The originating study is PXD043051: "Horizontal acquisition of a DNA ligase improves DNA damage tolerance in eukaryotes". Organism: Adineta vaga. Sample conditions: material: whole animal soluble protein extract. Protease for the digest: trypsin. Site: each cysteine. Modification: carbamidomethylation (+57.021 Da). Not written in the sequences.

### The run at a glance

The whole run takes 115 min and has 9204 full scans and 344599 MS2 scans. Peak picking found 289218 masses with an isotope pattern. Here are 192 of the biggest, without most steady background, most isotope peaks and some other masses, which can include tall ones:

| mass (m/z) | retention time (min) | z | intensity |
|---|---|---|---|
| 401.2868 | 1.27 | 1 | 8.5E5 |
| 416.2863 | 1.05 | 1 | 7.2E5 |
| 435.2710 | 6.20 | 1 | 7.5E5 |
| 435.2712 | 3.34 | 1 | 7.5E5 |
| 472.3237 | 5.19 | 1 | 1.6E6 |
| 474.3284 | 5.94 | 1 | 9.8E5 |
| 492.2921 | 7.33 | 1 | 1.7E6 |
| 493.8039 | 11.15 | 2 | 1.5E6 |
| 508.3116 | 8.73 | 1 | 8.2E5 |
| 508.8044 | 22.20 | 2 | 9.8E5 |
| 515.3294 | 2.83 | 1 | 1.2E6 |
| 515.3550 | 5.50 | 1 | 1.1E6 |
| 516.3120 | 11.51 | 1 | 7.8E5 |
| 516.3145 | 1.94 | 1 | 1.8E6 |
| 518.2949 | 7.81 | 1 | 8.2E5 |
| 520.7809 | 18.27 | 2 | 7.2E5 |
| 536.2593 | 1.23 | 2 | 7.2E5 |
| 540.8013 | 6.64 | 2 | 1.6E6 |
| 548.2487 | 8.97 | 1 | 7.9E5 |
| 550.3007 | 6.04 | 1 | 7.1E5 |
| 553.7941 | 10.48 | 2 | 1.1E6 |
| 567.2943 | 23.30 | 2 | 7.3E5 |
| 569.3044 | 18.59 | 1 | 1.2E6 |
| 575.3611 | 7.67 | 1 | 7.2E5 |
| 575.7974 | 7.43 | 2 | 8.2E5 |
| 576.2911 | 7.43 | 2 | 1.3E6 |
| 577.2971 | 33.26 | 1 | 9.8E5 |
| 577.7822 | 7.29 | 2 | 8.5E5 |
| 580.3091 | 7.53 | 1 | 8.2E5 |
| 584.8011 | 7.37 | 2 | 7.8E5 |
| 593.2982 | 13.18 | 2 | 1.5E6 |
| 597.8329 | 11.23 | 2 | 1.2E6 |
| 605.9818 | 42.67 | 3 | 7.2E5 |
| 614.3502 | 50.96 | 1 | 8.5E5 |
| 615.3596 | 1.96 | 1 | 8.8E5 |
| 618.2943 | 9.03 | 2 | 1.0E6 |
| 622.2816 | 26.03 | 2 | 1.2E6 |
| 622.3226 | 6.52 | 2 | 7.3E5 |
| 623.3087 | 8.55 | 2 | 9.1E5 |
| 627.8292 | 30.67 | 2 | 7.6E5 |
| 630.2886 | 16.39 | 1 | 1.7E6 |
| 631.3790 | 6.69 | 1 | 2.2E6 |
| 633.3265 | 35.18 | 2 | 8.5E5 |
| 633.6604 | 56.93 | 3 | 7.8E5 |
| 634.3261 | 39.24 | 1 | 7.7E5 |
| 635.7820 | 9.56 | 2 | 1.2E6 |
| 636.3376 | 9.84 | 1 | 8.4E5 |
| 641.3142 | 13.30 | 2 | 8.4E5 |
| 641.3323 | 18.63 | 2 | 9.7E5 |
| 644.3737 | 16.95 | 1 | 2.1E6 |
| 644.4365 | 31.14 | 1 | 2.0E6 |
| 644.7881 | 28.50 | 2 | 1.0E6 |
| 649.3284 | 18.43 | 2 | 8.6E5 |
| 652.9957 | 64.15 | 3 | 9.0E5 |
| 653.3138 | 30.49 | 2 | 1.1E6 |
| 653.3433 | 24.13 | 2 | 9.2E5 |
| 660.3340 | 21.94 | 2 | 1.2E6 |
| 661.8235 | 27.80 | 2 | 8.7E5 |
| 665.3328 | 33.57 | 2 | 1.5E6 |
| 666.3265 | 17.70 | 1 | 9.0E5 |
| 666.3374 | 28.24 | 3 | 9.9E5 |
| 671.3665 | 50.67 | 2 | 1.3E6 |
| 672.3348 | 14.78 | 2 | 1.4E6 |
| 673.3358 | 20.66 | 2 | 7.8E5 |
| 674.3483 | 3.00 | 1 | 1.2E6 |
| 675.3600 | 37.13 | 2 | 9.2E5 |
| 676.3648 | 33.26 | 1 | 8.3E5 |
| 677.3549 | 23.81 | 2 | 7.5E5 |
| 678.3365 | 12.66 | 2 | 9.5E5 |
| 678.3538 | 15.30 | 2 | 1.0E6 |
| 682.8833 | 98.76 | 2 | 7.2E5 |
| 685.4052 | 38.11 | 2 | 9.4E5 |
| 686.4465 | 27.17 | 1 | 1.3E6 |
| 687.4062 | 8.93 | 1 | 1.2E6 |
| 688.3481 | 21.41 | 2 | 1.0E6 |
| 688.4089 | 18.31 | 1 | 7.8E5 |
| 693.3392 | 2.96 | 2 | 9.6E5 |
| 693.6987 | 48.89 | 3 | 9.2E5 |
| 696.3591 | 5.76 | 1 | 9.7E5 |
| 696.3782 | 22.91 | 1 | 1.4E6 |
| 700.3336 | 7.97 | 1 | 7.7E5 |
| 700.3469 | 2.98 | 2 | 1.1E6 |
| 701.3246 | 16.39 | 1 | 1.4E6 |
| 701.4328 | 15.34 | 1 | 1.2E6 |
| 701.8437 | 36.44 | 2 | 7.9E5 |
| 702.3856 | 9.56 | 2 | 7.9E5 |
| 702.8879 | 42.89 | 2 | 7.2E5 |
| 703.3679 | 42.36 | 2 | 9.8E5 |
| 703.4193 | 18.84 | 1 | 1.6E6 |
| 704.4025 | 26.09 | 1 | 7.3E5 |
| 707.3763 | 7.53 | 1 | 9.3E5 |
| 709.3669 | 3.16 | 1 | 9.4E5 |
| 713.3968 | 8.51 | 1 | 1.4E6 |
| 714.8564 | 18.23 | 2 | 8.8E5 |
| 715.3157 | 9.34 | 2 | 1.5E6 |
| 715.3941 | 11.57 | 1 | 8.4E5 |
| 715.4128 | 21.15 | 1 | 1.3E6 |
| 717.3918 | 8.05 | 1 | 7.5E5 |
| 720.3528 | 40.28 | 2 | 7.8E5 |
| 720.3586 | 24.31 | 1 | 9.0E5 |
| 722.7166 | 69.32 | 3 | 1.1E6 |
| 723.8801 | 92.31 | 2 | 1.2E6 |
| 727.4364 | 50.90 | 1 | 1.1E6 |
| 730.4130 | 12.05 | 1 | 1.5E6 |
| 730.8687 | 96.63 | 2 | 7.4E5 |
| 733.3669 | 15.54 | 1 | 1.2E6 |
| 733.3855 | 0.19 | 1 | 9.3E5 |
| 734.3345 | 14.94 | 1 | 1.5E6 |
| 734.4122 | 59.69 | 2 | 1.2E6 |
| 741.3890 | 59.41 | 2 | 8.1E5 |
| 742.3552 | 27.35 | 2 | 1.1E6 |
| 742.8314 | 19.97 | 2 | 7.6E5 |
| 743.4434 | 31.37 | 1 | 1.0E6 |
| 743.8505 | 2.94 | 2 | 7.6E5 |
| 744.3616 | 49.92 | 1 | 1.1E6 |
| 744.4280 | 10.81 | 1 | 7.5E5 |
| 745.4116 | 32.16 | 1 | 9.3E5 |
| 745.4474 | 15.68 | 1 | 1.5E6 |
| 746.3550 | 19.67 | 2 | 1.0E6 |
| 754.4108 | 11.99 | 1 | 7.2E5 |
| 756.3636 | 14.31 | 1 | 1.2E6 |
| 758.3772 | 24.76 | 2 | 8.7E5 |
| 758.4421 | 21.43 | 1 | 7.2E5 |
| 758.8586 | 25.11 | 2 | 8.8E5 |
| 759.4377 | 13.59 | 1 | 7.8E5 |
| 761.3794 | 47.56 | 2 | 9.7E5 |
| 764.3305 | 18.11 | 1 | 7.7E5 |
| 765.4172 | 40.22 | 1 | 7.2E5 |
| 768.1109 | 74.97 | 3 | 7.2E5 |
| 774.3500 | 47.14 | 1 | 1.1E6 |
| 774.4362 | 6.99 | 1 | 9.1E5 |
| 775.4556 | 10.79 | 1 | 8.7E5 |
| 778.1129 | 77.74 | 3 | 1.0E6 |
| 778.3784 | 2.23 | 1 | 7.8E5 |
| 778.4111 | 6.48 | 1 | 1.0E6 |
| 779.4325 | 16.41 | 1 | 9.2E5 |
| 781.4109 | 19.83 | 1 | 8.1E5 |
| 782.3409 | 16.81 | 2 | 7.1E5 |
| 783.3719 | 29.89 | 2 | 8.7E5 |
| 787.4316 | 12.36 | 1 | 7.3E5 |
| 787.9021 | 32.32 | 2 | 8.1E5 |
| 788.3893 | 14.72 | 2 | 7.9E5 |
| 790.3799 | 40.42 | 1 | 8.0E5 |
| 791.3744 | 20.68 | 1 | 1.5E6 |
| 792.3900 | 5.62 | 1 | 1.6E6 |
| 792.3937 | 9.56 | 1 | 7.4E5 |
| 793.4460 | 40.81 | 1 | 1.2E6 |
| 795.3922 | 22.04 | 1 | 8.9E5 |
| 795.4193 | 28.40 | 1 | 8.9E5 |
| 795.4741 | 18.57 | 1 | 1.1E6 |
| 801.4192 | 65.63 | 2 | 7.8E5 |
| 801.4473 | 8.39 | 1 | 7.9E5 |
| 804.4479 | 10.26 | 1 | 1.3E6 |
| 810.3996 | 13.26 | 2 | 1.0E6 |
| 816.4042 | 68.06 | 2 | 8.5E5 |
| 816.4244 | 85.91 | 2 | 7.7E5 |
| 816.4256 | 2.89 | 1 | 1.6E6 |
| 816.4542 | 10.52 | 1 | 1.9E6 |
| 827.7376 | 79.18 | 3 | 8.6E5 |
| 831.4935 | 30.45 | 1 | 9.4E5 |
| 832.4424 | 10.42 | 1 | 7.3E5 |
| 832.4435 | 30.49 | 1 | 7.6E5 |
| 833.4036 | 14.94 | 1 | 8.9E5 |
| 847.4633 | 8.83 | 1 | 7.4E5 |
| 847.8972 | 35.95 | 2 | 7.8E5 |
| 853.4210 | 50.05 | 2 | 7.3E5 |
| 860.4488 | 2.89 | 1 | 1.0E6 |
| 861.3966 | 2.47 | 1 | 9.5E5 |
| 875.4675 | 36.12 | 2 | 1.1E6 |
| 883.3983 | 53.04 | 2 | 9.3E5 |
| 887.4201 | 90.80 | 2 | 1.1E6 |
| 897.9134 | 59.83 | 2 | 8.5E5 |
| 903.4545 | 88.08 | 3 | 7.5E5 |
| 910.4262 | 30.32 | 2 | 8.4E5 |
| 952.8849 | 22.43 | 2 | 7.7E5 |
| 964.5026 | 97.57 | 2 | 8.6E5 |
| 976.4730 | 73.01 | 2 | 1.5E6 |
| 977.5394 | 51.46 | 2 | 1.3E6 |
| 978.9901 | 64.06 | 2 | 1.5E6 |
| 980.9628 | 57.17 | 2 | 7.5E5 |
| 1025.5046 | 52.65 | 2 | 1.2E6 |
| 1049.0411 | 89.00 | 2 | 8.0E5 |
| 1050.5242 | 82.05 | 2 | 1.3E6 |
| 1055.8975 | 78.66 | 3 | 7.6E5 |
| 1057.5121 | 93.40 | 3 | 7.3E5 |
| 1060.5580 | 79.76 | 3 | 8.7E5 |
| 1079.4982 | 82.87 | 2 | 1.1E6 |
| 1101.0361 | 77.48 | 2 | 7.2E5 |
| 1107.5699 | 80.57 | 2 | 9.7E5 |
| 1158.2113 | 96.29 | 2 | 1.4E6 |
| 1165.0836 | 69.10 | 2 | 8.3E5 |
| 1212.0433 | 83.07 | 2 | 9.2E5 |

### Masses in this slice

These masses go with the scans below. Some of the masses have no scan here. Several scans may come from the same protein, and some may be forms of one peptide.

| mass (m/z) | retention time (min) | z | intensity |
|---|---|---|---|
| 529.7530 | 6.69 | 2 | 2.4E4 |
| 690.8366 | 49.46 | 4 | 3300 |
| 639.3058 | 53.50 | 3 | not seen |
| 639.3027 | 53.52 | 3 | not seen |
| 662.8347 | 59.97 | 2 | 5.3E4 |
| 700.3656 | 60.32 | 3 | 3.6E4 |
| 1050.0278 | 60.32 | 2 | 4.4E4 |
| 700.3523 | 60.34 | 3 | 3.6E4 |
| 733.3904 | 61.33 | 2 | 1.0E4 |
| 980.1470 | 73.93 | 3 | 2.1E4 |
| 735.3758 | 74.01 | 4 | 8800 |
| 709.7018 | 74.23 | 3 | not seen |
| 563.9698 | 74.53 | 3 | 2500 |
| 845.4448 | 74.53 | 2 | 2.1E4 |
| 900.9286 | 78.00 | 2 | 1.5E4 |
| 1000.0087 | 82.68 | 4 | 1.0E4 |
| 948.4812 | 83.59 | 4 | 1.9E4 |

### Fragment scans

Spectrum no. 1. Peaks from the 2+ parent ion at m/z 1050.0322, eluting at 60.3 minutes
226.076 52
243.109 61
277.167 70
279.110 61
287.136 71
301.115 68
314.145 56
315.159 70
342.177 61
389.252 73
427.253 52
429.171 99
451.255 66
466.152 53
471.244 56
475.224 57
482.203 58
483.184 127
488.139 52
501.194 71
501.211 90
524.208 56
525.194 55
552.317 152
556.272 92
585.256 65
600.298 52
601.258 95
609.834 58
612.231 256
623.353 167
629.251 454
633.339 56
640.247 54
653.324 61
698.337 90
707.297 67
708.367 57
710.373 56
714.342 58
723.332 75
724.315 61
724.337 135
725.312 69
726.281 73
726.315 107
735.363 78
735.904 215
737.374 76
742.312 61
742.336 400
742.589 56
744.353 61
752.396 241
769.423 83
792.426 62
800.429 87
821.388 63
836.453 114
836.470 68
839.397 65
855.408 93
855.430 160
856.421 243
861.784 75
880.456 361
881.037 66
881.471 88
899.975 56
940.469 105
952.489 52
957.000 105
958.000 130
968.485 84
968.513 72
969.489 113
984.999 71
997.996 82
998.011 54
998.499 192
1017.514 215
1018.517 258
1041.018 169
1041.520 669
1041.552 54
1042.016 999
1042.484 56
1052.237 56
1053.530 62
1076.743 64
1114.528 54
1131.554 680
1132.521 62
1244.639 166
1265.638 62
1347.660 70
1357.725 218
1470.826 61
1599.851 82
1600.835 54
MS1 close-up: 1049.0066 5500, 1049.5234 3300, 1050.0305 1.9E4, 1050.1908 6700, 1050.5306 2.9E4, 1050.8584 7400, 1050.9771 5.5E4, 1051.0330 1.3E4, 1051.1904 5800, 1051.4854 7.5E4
ID: DANQAEILLNHQEAYLTR (confidence 0.99)
Peak identities:
int. NQ	243.11
b3	301.12
int. ANQ	314.15
y3	389.25
int. AEIL	427.25
b4	429.17
b5-H2O	482.20
b5-NH3	483.18
y4	552.32
a6	601.26
b6-NH3	612.23
y5	623.35
b6	629.25
a7	714.34
b7-H2O	724.34
b7-NH3	725.31
y6-NH3	735.36
y12^2	735.90
b7	742.34
y6	752.40
y13^2	800.43
b8	855.43
y7	880.46
y15^2	899.98
y16^2	957.00
b9	968.51
y8	1017.51
y8+i	1018.52
precursor-H2O^2	1041.02
precursor-NH3^2	1041.52
precursor-NH3^2+i	1042.02
y9-NH3	1114.53
y9	1131.55
y10	1244.64
b12	1347.66
y11	1357.73
y12	1470.83
y13	1599.85

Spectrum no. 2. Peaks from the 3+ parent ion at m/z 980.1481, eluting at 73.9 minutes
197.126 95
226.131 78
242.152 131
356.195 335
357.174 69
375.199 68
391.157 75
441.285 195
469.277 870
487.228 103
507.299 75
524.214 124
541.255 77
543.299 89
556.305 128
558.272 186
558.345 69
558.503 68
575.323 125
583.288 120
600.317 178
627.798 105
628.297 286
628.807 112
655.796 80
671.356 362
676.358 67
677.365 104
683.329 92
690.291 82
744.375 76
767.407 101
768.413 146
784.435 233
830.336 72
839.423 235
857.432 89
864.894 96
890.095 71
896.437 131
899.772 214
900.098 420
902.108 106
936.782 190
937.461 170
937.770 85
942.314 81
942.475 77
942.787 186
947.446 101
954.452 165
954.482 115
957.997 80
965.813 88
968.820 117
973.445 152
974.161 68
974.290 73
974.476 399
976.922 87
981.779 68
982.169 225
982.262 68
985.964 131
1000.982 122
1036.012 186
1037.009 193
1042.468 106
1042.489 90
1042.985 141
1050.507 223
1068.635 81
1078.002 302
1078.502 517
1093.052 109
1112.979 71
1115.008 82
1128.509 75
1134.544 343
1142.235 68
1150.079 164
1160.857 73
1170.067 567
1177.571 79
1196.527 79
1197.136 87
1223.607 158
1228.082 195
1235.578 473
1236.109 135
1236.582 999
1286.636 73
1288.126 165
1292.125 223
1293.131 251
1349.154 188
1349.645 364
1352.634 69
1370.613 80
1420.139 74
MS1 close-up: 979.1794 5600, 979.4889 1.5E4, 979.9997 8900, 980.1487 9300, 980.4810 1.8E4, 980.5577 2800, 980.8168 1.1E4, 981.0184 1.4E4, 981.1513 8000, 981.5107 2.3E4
ID: LQNIMAIANELKTEDYHDYSTIEAR (confidence 0.99)
Peak identities:
b2	242.15
b3	356.20
int. NEL	357.17
y3	375.20
a4	441.29
b4	469.28
b5-NH3	583.29
b5	600.32
y10^2	627.80
b6	671.36
y6	676.36
b7-NH3	767.41
b7	784.44
y7	839.42
y23^3	899.77
y8	954.45
precursor-H2O^3	974.16
precursor-NH3^3	974.48
y17^2	1042.49
y17^2+i	1042.99
b18^2	1050.51
y18^2	1078.00
y18^2+i	1078.50
y19^2	1134.54
y20^2	1170.07
y21^2	1235.58
y10-H2O	1236.58
y22^2	1292.13
y23^2	1349.15
y23^2+i	1349.65

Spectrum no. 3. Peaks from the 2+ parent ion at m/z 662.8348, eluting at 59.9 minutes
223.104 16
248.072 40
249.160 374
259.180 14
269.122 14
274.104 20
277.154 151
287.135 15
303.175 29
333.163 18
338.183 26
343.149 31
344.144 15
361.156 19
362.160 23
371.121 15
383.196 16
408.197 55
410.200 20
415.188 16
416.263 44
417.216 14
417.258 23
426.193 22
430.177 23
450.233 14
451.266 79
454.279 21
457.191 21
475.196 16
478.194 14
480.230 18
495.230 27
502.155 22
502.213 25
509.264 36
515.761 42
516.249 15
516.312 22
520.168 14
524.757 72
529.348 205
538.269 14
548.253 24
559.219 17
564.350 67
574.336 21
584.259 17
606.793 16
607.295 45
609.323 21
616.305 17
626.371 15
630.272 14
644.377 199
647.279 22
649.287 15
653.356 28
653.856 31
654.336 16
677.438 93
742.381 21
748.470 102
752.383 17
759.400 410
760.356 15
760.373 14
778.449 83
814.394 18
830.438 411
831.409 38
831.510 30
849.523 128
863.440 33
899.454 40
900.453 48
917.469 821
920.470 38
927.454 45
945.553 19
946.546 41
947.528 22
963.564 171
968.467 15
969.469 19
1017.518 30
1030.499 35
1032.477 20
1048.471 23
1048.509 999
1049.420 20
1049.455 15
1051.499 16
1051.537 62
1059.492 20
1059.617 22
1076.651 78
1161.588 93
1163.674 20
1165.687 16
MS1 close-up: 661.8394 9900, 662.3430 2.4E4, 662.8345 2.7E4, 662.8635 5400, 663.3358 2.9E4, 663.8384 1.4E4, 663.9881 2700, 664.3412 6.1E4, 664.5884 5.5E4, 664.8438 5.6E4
ID: YIMSADDLLQR (confidence 0.99)
Peak identities:
a2	249.16
int. SAD	274.10
b2	277.15
y2	303.18
int. DDL	344.14
b3	408.20
y3	416.26
y8-H2O^2	450.23
b4	495.23
y9-H2O^2	515.76
y9-NH3^2	516.25
y9^2	524.76
y4	529.35
b5-H2O	548.25
y5-H2O	626.37
y5	644.38
y6-NH3	742.38
y6	759.40
y7	830.44
y8-H2O	899.45
y8-NH3	900.45
y8	917.47
y9-H2O	1030.50
y9	1048.51
y10	1161.59

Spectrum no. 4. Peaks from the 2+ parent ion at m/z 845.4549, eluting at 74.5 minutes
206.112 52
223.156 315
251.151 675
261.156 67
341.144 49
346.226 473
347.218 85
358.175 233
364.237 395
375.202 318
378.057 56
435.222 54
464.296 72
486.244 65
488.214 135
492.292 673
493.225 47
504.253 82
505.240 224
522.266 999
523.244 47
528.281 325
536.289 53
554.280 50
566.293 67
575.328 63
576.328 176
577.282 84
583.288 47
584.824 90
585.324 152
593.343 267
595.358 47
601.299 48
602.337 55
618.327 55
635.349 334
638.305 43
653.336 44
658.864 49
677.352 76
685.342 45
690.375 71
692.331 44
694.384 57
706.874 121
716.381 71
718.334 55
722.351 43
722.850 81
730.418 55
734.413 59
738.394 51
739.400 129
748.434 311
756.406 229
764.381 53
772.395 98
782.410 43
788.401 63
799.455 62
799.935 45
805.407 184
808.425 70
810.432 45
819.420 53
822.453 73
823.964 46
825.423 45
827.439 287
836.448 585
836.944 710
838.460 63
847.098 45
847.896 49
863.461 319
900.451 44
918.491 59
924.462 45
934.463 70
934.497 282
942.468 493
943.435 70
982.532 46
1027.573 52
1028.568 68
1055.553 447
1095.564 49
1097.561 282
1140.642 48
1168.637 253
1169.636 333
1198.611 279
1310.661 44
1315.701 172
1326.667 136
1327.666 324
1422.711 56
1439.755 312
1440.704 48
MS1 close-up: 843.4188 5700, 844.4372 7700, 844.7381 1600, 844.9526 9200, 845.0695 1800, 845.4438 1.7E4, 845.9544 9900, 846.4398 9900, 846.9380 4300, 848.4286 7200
ID: HLLQTYADLIFNNK (confidence 0.99)
Peak identities:
a2	223.16
b2	251.15
y2	261.16
b3-H2O	346.23
y3-NH3	358.18
b3	364.24
y3	375.20
a4	464.30
b4	492.29
y4-H2O	504.25
y4-NH3	505.24
y4	522.27
b9^2	528.28
b5-H2O	575.33
b10^2	584.82
b5	593.34
y5-NH3	618.33
y5	635.35
b12-NH3^2	706.87
b6-H2O	738.39
y6	748.43
b6	756.41
b13^2	772.40
b7	827.44
precursor-H2O^2	836.45
precursor-NH3^2	836.94
y7	863.46
b8-H2O	924.46
y8	934.50
b8	942.47
b9	1055.55
y9	1097.56
a10	1140.64
b10	1168.64
b10+i	1169.64
y10	1198.61
b11	1315.70
y11	1326.67
y12-NH3	1422.71
y12	1439.76

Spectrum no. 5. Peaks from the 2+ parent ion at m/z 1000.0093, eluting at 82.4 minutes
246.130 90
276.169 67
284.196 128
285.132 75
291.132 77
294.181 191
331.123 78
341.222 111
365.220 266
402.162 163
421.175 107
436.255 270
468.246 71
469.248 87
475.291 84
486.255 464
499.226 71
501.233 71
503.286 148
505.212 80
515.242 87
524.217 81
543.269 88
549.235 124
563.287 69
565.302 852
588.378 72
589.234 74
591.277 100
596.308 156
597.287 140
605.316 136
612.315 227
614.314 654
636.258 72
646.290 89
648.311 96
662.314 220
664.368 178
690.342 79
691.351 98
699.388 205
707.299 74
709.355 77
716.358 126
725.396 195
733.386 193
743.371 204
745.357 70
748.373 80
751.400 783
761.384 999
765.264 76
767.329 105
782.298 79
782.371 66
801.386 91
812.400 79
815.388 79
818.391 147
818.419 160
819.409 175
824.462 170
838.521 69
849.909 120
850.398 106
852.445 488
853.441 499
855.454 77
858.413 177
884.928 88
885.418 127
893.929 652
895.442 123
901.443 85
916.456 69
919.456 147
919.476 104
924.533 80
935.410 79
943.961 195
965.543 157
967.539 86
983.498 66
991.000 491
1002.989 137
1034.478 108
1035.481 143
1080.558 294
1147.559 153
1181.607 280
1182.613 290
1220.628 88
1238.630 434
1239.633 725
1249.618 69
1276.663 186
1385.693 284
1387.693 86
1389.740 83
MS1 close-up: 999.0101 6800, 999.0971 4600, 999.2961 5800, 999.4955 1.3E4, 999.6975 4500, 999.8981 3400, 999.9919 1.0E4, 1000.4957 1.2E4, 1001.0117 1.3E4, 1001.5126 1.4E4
ID: LVASDQFGTDLTSVEAAFK (confidence 0.99)
Peak identities:
y2-H2O	276.17
b3	284.20
y2	294.18
int. SDQ	331.12
y3	365.22
int. ASDQ	402.16
int. FGTD	421.18
y4	436.26
b5-H2O	468.25
b5	486.26
y5	565.30
b6-H2O	596.31
b6-NH3	597.29
b6	614.31
y6	664.37
y7-H2O	733.39
b7-H2O	743.37
y14-H2O^2	748.37
y7	751.40
b7	761.38
b8-NH3	801.39
y16-NH3^2	849.91
y8	852.45
y8+i	853.44
y16^2	858.41
y17-H2O^2	884.93
y17-NH3^2	885.42
y17^2	893.93
b9-H2O	901.44
b9	919.46
y9	965.54
precursor-H2O^2	991.00
b10	1034.48
y10	1080.56
b11	1147.56
y11	1181.61
y11+i	1182.61
y12-H2O	1220.63
y12	1238.63
y13	1385.69

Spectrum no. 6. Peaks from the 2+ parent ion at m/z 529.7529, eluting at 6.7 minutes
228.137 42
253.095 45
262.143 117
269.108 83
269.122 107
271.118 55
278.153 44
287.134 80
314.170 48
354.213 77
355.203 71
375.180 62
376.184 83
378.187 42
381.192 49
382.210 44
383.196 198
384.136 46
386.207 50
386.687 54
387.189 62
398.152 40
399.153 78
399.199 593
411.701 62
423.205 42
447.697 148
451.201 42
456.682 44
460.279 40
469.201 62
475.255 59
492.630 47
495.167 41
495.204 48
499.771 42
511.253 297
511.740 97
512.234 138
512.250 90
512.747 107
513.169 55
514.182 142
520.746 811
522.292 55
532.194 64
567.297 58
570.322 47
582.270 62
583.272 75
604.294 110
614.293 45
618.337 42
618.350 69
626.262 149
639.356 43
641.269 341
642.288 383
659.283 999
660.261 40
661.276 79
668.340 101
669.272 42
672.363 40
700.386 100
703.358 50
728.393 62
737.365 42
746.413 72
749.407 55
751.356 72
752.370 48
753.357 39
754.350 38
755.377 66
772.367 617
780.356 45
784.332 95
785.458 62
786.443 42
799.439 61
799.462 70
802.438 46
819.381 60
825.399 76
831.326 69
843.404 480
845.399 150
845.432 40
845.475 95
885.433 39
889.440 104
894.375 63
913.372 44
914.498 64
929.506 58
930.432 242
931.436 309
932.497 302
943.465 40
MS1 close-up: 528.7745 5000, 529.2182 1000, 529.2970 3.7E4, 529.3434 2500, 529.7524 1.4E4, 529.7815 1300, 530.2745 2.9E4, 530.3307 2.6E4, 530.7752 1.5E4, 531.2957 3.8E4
ID: QSALEMHDK (confidence 0.99)
Peak identities:
int. HD	253.10
y2	262.14
int. MH	269.11
b3-H2O	269.12
b3	287.13
int. ALE	314.17
y3-H2O	381.19
b4-H2O	382.21
b4-NH3	383.20
int. MHD	384.14
y6^2	386.69
int. EMH	398.15
y3	399.20
b8-H2O^2	447.70
b5-H2O	511.25
b5-NH3	512.23
precursor-H2O^2	520.75
y5-H2O	641.27
b6-H2O	642.29
y5	659.28
y6-H2O	754.35
y6	772.37
y7-H2O	825.40
y7	843.40
b8-H2O	894.38
y8	930.43

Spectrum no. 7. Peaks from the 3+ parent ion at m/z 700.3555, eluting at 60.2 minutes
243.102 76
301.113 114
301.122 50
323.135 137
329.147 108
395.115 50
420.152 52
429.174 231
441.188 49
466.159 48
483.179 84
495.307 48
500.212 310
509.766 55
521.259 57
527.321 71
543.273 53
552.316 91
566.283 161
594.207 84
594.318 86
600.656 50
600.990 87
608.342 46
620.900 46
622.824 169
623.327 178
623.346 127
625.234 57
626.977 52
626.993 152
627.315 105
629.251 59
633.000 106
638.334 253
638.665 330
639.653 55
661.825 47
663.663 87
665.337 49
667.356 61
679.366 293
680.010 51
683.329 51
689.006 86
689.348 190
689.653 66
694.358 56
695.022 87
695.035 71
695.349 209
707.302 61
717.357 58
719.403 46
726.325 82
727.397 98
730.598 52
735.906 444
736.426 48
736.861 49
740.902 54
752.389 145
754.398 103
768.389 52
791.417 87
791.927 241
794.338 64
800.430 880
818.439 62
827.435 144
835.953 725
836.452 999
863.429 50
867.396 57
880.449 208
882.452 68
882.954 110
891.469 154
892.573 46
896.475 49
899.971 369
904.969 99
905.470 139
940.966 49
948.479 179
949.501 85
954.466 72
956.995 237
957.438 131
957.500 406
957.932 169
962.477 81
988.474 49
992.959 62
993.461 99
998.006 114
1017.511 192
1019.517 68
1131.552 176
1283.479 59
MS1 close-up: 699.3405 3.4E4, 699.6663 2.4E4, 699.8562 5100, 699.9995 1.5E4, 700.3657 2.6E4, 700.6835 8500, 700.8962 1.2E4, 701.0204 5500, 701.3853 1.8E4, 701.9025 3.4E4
The same neutral mass as scan 1, at another charge and at about the same time. Shared peaks include scan 1's y6, y7, y8, y9, y12^2, y13^2, y15^2 and y16^2.
ID: DANQAEILLNHQEAYLTR (confidence 0.99)
Peak identities:
b3	301.11
int. QAE	329.15
b4	429.17
b5-NH3	483.18
b5	500.21
y4	552.32
y9^2	566.28
y10^2	622.82
y10^2+i	623.33
y5	623.35
b6	629.25
y16^3	638.33
y16^3+i	638.67
b12-H2O^2	665.34
y11^2	679.37
precursor-H2O^3	694.36
y12-NH3^2	727.40
y12^2	735.91
y6	752.39
y13-H2O^2	791.42
y13-NH3^2	791.93
y13^2	800.43
y14-NH3^2	827.44
y14^2	835.95
y14^2+i	836.45
y7-NH3	863.43
y7	880.45
y15-NH3^2	891.47
y15^2	899.97
y16-NH3^2	948.48
b17-NH3^2	954.47
y16^2	957.00
y16^2+i	957.50
y8	1017.51
y9	1131.55

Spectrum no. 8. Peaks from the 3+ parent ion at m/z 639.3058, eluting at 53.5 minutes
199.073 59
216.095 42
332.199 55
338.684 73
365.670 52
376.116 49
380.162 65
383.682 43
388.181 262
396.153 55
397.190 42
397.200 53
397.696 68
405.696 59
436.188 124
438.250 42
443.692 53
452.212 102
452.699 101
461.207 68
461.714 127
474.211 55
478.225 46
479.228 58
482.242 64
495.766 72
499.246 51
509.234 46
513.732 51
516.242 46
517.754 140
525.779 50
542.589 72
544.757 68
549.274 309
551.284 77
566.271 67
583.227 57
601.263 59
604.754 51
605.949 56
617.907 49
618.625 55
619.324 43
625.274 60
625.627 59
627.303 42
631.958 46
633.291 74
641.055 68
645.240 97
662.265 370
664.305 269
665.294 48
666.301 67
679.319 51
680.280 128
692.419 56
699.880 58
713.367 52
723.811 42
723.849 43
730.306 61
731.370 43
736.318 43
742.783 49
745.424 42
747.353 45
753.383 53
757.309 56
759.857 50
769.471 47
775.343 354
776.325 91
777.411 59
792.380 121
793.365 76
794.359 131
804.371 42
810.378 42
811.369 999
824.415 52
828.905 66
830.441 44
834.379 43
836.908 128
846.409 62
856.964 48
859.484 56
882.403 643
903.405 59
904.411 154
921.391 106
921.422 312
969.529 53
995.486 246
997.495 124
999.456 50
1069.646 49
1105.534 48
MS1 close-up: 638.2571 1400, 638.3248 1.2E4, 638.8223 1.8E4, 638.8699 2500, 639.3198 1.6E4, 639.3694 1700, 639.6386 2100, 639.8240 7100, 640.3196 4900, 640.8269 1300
ID: ENANHNLQLAFDICEK (confidence 0.99)
Peak identities:
a2	216.10
int. LAF	332.20
b7-H2O^2	388.18
b7^2	397.19
y3	436.19
b8-H2O^2	452.21
b8-NH3^2	452.70
b8^2	461.21
b9-NH3^2	509.23
b9^2	517.75
b10-NH3^2	544.76
y4	549.27
precursor-H2O^3	633.29
b6-H2O	662.27
y5	664.31
b6	680.28
b7-H2O	775.34
b7-NH3	776.33
y13-H2O^2	792.38
b7	793.37
y6	811.37
y14^2	836.91
y7	882.40
b8-H2O	903.41
b8	921.42
y8	995.49
b10	1105.53

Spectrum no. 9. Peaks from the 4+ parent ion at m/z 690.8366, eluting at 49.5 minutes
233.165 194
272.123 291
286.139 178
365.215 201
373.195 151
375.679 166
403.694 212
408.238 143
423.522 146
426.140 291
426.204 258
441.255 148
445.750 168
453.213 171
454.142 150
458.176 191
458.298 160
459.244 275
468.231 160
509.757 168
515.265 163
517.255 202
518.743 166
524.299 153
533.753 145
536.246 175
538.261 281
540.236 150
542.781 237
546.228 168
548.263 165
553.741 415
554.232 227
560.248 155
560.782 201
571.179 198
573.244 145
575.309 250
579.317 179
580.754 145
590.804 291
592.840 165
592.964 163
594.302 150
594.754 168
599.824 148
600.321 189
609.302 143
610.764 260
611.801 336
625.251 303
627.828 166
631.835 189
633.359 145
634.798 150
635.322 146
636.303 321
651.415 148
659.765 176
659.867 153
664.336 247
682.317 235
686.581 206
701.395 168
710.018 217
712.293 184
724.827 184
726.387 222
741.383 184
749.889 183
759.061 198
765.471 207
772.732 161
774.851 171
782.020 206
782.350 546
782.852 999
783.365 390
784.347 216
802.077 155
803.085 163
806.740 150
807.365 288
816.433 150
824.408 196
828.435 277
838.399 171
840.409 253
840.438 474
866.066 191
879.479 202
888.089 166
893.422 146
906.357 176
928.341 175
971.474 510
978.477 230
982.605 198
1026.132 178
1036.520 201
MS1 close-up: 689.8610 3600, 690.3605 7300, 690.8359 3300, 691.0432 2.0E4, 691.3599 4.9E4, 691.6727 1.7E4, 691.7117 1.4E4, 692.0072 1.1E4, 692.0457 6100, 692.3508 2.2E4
ID: [Gln->pyro-Glu]-QMNNSAKPHDVSGVDLLMNNHQSLK (confidence 0.90)
Peak identities:
b4-NH3	454.14
y9^2	542.78
b10^2	553.74
y10-NH3^2	590.80
b11-NH3^2	594.75
precursor-NH3^4	686.58
b14^2	724.83
y6	726.39
b15^2	782.35
b15^2+i	782.85
y22^3	802.08
y7	840.44
y8	971.47

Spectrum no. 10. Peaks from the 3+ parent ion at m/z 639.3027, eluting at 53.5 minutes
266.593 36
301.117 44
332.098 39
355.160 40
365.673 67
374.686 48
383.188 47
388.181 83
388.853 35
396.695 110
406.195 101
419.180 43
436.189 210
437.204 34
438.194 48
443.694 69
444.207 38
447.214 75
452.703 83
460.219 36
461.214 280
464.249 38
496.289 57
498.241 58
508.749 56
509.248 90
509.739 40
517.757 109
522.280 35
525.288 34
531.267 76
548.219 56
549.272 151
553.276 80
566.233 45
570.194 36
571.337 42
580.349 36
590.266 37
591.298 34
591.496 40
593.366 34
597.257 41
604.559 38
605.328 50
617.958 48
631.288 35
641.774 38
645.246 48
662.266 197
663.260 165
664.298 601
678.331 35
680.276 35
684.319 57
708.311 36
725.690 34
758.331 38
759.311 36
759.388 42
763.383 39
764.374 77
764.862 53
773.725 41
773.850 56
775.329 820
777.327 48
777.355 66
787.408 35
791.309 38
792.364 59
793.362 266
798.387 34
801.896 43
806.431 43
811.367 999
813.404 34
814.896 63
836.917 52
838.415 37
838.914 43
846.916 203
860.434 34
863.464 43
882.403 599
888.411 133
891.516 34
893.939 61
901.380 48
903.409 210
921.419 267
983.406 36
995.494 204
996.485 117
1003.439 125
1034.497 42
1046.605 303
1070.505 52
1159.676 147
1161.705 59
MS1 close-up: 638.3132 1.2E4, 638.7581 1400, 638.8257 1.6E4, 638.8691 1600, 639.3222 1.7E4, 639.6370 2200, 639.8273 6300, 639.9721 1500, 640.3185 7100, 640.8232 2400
Same precursor as scan 8 and at about the same time. Shared peaks include that scan's b9^2, y3, y4, y5, y6, y7, y8 and y14^2.
ID: ENANHNLQLAFDICEK (confidence 0.99)
Peak identities:
b7-H2O^2	388.18
y3	436.19
b8-NH3^2	452.70
b8^2	461.21
y8^2	498.24
b9-H2O^2	508.75
b9-NH3^2	509.25
b9^2	517.76
y4-H2O	531.27
b5-H2O	548.22
y4	549.27
b10^2	553.28
b5	566.23
b6-H2O	662.27
b6-NH3	663.26
y5	664.30
b6	680.28
b12^2	684.32
b7	793.36
y6	811.37
y14^2	836.92
y7	882.40
y15^2	893.94
b8-H2O	903.41
b8	921.42
y8	995.49
b9	1034.50

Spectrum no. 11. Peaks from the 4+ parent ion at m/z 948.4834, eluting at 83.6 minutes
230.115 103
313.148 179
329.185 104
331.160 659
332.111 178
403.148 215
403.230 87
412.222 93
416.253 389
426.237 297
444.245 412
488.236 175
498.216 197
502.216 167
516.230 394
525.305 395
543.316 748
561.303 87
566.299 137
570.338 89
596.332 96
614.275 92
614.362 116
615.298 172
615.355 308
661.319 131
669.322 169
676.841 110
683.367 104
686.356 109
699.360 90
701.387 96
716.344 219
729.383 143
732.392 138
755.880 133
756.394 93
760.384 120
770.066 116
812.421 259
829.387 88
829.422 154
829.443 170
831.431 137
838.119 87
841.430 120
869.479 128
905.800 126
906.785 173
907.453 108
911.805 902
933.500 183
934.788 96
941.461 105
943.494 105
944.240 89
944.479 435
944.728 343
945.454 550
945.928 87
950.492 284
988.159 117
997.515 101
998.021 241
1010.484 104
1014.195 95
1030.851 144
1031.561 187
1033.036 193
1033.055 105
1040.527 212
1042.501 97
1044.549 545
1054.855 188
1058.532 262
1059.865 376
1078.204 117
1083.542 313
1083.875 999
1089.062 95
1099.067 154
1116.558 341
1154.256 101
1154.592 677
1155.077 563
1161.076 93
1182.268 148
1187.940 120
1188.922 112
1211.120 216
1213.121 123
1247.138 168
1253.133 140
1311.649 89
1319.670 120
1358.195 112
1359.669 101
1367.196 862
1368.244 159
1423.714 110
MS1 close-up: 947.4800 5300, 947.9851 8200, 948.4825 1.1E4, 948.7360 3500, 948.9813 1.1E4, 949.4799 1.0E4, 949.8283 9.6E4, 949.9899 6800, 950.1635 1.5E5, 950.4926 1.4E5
ID: TQTLVASEDIPNTLNEAEQLLNQHQTIKEEIDR (confidence 0.99)
Peak identities:
b2	230.12
b3-H2O	313.15
int. NTL	329.19
b3	331.16
int. SED	332.11
int. ASED	403.15
y3	403.23
a4	416.25
b4-H2O	426.24
b4	444.25
b5-H2O	525.31
b5	543.32
y9^2	566.30
b6-H2O	596.33
b6	614.36
y5	661.32
int. PNTLNE	669.32
b7-H2O	683.37
b7	701.39
y12^2	755.88
y19^3	770.07
y13^2	812.42
y21^3	841.43
y23^3	911.81
precursor-NH3^4	944.24
b9	945.45
y16^2	997.52
y26^3	1030.85
y17^2	1033.04
b10-H2O	1040.53
b10	1058.53
y27^3	1059.87
y28^3	1083.54
y28^3+i	1083.88
y18-NH3^2	1089.06
y29^3	1116.56
y30^3	1154.26
y19^2	1154.59
y31^3	1187.94
y20^2	1211.12
y21-NH3^2	1253.13
y23-H2O^2	1358.20
y23^2	1367.20
y24^2	1423.71

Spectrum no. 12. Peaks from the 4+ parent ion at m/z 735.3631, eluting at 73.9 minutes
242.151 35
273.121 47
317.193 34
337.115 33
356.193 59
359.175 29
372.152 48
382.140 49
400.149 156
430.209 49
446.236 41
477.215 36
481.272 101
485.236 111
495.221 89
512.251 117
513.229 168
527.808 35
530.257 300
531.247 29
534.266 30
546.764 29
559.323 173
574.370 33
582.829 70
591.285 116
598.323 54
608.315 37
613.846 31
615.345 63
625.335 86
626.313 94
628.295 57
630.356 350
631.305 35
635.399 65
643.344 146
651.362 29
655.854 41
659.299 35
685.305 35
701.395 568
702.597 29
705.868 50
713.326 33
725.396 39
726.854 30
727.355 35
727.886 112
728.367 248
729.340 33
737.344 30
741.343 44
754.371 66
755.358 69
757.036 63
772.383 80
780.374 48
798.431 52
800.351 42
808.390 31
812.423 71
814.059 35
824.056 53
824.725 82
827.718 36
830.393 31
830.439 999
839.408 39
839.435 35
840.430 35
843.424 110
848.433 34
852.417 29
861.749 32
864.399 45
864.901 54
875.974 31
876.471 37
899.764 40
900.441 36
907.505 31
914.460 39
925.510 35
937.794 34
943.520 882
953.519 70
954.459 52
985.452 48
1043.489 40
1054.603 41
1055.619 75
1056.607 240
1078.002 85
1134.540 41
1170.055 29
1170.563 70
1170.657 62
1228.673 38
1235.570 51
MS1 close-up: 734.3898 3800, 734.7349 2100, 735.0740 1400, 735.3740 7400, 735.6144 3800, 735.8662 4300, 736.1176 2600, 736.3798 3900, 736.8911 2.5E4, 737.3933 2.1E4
Same neutral mass as scan 2, in a different charge state and at about the same time. Shared peaks include that scan's b3, y7, y8, y18^2, y19^2, y20^2, y21^2 and y23^3.
ID: LQNIMAIANELKTEDYHDYSTIEAR (confidence 0.90)
Peak identities:
b2	242.15
b3	356.19
y11^2	685.31
y20^3	780.37
y13^2	800.35
y21^3	824.06
y7	839.44
y22^3	861.75
y14^2	864.40
y14^2+i	864.90
y23^3	899.76
y8	954.46
y16^2	985.45
y18^2	1078.00
y19^2	1134.54
y20^2	1170.06
y20^2+i	1170.56
y21^2	1235.57

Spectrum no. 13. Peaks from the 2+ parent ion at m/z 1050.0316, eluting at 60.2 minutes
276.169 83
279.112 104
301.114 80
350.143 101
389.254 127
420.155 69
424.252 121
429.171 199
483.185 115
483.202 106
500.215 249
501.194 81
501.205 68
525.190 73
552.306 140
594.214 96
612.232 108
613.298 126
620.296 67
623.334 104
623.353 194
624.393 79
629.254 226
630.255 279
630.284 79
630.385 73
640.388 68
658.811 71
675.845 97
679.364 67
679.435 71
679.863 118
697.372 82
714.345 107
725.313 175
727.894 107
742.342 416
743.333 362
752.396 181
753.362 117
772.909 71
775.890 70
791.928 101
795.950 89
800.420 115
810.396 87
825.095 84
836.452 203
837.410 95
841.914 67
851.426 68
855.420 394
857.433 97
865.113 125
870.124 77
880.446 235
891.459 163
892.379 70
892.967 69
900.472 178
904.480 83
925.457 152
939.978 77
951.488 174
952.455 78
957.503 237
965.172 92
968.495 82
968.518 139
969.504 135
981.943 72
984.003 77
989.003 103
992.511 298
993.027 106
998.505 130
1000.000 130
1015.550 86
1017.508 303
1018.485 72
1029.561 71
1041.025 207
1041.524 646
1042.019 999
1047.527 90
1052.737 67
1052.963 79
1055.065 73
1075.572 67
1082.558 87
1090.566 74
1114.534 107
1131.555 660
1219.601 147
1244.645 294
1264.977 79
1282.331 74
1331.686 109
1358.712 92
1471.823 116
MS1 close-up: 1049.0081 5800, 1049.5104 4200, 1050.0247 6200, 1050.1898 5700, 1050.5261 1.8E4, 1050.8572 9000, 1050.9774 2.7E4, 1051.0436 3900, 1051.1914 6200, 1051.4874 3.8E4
Same precursor as scan 1 and at about the same time. Recurring here: scan 1's y4, y5, y6, y7, y8, y9, y10 and y13^2.
ID: DANQAEILLNHQEAYLTR (confidence 0.99)
Peak identities:
y2	276.17
b3	301.11
y3	389.25
b4	429.17
b5-NH3	483.19
b5	500.22
y4	552.31
b6-NH3	612.23
y5	623.35
b6	629.25
y11^2	679.36
a7	714.35
b7-NH3	725.31
b7	742.34
y6	752.40
y13-NH3^2	791.93
y13^2	800.42
b8-H2O	837.41
b8	855.42
y7	880.45
y15-NH3^2	891.46
b9-NH3	951.49
b9	968.50
y17-NH3^2	984.00
y17^2	992.51
y8	1017.51
precursor-H2O^2	1041.03
precursor-NH3^2	1041.52
precursor-NH3^2+i	1042.02
b10	1082.56
y9-NH3	1114.53
y9	1131.56
b11	1219.60
y10	1244.65

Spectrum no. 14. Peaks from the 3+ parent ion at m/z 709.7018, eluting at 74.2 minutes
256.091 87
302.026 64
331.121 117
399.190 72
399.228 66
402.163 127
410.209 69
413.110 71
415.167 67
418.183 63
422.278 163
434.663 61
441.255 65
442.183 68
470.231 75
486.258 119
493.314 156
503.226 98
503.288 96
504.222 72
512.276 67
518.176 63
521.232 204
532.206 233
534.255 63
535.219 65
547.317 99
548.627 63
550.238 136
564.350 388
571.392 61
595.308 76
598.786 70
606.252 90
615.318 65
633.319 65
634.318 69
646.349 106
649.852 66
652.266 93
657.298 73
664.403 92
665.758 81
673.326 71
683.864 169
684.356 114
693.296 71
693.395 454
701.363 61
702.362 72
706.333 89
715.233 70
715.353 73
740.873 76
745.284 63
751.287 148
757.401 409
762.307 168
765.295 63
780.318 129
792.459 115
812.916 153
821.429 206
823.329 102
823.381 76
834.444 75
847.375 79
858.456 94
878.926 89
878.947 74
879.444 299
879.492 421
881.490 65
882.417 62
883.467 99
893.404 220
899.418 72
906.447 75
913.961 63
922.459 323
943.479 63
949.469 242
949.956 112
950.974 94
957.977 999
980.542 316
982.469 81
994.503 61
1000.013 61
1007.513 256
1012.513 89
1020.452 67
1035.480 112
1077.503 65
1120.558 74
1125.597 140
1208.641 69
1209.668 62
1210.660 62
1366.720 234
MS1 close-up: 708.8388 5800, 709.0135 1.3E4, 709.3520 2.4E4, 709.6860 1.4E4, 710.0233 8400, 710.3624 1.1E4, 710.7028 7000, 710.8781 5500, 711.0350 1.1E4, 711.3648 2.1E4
Relative to scan 5, this peptide measures about 128.08 Da heavier. Recurring here: scan 5's b5. Shifted by that mass: that scan's y5 to 693.40 (y6 here), y6 to 792.46 (y7 here), y7 to 879.49 (y8 here), y8 to 980.54 (y9 here), y12 to 1366.72 (y13 here).
ID: LVASDQFGTDLTSVEAAFKK (confidence 0.99)
Peak identities:
int. ASDQ	402.16
y3	422.28
b5	486.26
y4	493.31
y10^2	547.32
y5	564.35
y12-H2O^2	646.35
y13^2	683.86
y6	693.40
y14^2	757.40
y7	792.46
y15-NH3^2	812.92
y15^2	821.43
y16^2	878.95
y8	879.49
y17^2	922.46
y18-NH3^2	949.47
y18^2	957.98
y9	980.54
y19^2	1007.51
y13	1366.72

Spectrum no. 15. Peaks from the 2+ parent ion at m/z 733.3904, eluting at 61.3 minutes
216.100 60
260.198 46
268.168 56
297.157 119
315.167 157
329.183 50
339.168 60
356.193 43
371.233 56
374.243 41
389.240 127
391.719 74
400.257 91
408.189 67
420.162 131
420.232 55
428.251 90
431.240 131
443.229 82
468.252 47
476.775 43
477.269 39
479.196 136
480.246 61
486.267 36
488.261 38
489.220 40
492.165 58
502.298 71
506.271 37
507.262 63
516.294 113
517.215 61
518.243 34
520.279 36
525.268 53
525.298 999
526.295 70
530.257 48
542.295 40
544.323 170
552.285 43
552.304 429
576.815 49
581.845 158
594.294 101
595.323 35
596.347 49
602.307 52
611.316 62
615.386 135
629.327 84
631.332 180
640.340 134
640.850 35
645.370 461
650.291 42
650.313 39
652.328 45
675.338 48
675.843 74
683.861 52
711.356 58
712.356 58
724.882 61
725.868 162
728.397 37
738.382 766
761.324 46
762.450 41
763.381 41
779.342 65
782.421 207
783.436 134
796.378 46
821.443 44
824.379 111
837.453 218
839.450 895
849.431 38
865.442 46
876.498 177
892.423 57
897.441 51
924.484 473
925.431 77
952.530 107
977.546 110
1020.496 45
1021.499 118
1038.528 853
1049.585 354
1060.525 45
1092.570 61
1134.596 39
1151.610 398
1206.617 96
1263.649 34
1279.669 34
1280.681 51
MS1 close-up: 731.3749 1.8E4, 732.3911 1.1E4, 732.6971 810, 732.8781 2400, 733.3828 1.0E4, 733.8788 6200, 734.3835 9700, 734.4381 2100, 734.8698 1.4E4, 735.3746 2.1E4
ID: VSQINSVWYELK (confidence 0.99)
Peak identities:
y2	260.20
b3-H2O	297.16
b3	315.17
int. SQI	329.18
int. QIN	356.19
y3-H2O	371.23
y3	389.24
a4	400.26
b4	428.25
int. SQIN	443.23
int. WYE	479.20
b5-NH3	525.27
b5	542.30
y4	552.30
b6-H2O	611.32
b6	629.33
y10-H2O^2	631.33
y10^2	640.34
y11-NH3^2	675.34
y11-NH3^2+i	675.84
y11^2	683.86
precursor-NH3^2	724.88
b7	728.40
y5	738.38
y6	837.45
b8-NH3	897.44
y7	924.48
y8-NH3	1021.50
y8	1038.53
y9-NH3	1134.60
y9	1151.61
y10	1279.67
y10+i	1280.68

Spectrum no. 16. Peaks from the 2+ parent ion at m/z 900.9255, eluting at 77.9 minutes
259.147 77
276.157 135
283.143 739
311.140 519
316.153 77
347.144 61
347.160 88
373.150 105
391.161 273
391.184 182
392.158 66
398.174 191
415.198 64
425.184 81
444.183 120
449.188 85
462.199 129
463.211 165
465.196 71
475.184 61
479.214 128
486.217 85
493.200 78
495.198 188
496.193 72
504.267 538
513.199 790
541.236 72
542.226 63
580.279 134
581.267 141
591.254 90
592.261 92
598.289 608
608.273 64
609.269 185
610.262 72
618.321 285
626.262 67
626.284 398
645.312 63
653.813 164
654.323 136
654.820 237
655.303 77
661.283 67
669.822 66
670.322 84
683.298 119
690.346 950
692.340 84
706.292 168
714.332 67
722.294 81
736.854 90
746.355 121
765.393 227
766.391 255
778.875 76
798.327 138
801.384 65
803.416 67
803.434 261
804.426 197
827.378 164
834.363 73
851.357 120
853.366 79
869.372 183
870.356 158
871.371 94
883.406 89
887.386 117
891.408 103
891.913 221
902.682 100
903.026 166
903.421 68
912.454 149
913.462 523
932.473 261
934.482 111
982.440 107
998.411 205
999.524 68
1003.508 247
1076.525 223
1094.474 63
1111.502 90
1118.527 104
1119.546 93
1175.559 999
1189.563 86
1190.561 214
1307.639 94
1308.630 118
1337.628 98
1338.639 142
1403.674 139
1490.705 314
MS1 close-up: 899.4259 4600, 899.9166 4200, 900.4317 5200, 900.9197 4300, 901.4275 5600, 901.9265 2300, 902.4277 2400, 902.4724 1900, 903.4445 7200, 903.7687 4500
ID: FYSDIGDAELWIDEK (confidence 0.99)
Peak identities:
y2	276.16
a2	283.14
b2	311.14
int. SDI	316.15
y3	391.18
b3	398.17
int. WID	415.20
int. YSDI	479.21
y4	504.27
b4	513.20
a5	598.29
b5-H2O	608.27
b5	626.28
b6	683.30
y5	690.35
y13-H2O^2	736.85
b7	798.33
y6	803.43
y14^2	827.38
b8-H2O	851.36
b8	869.37
precursor-H2O^2	891.91
y7	932.47
b9	998.41
y8	1003.51
b10	1111.50
y9	1118.53
y10	1175.56
y12	1403.67
y13	1490.71

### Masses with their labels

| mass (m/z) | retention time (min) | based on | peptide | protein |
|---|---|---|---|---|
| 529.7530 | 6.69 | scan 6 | QSALEMHDK | a variant or close relative of Spectrin beta chain (A0A814U5V8) |
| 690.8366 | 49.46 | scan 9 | [Gln->pyro-Glu]-QMNNSAKPHDVSGVDLLMNNHQSLK | a variant or close relative of Spectrin beta chain (A0A814U5V8) |
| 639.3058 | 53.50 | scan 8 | ENANHNLQLAFDICEK | a variant or close relative of Spectrin beta chain (A0A814U5V8) |
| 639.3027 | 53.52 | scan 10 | ENANHNLQLAFDICEK | a variant or close relative of Spectrin beta chain (A0A814U5V8) |
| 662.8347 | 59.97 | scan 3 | YIMSADDLLQR | a variant or close relative of Spectrin beta chain (A0A814U5V8) |
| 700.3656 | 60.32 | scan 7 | DANQAEILLNHQEAYLTR | a variant or close relative of Spectrin beta chain (A0A814U5V8) |
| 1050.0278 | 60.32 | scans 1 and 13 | DANQAEILLNHQEAYLTR | a variant or close relative of Spectrin beta chain (A0A814U5V8) |
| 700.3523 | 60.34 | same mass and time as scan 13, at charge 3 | DANQAEILLNHQEAYLTR | a variant or close relative of Spectrin beta chain (A0A814U5V8) |
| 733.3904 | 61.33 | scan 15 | VSQINSVWYELK | a variant or close relative of Spectrin beta chain (A0A814U5V8) |
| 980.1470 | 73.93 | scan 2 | LQNIMAIANELKTEDYHDYSTIEAR | a variant or close relative of Spectrin beta chain (A0A814U5V8) |
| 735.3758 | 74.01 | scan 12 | LQNIMAIANELKTEDYHDYSTIEAR | a variant or close relative of Spectrin beta chain (A0A814U5V8) |
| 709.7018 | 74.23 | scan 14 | LVASDQFGTDLTSVEAAFKK | a variant or close relative of Spectrin beta chain (A0A814U5V8) |
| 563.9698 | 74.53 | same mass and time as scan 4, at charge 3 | HLLQTYADLIFNNK | a variant or close relative of Spectrin beta chain (A0A814U5V8) |
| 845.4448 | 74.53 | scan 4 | HLLQTYADLIFNNK | a variant or close relative of Spectrin beta chain (A0A814U5V8) |
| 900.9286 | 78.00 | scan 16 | FYSDIGDAELWIDEK | a variant or close relative of Spectrin beta chain (A0A814U5V8) |
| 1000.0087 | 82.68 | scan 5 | LVASDQFGTDLTSVEAAFK | a variant or close relative of Spectrin beta chain (A0A814U5V8) |
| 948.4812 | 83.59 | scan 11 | TQTLVASEDIPNTLNEAEQLLNQHQTIKEEIDR | a variant or close relative of Spectrin beta chain (A0A814U5V8) |

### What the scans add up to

- Scans 1, 2, 3, 4, 5, 6, 7, 8, 9, 10, 11, 12, 13, 14, 15 and 16: 12 peptides of Spectrin beta chain (EDS130_LOCUS23648, A0A814U5V8, Adineta ricciae) or of its close relatives.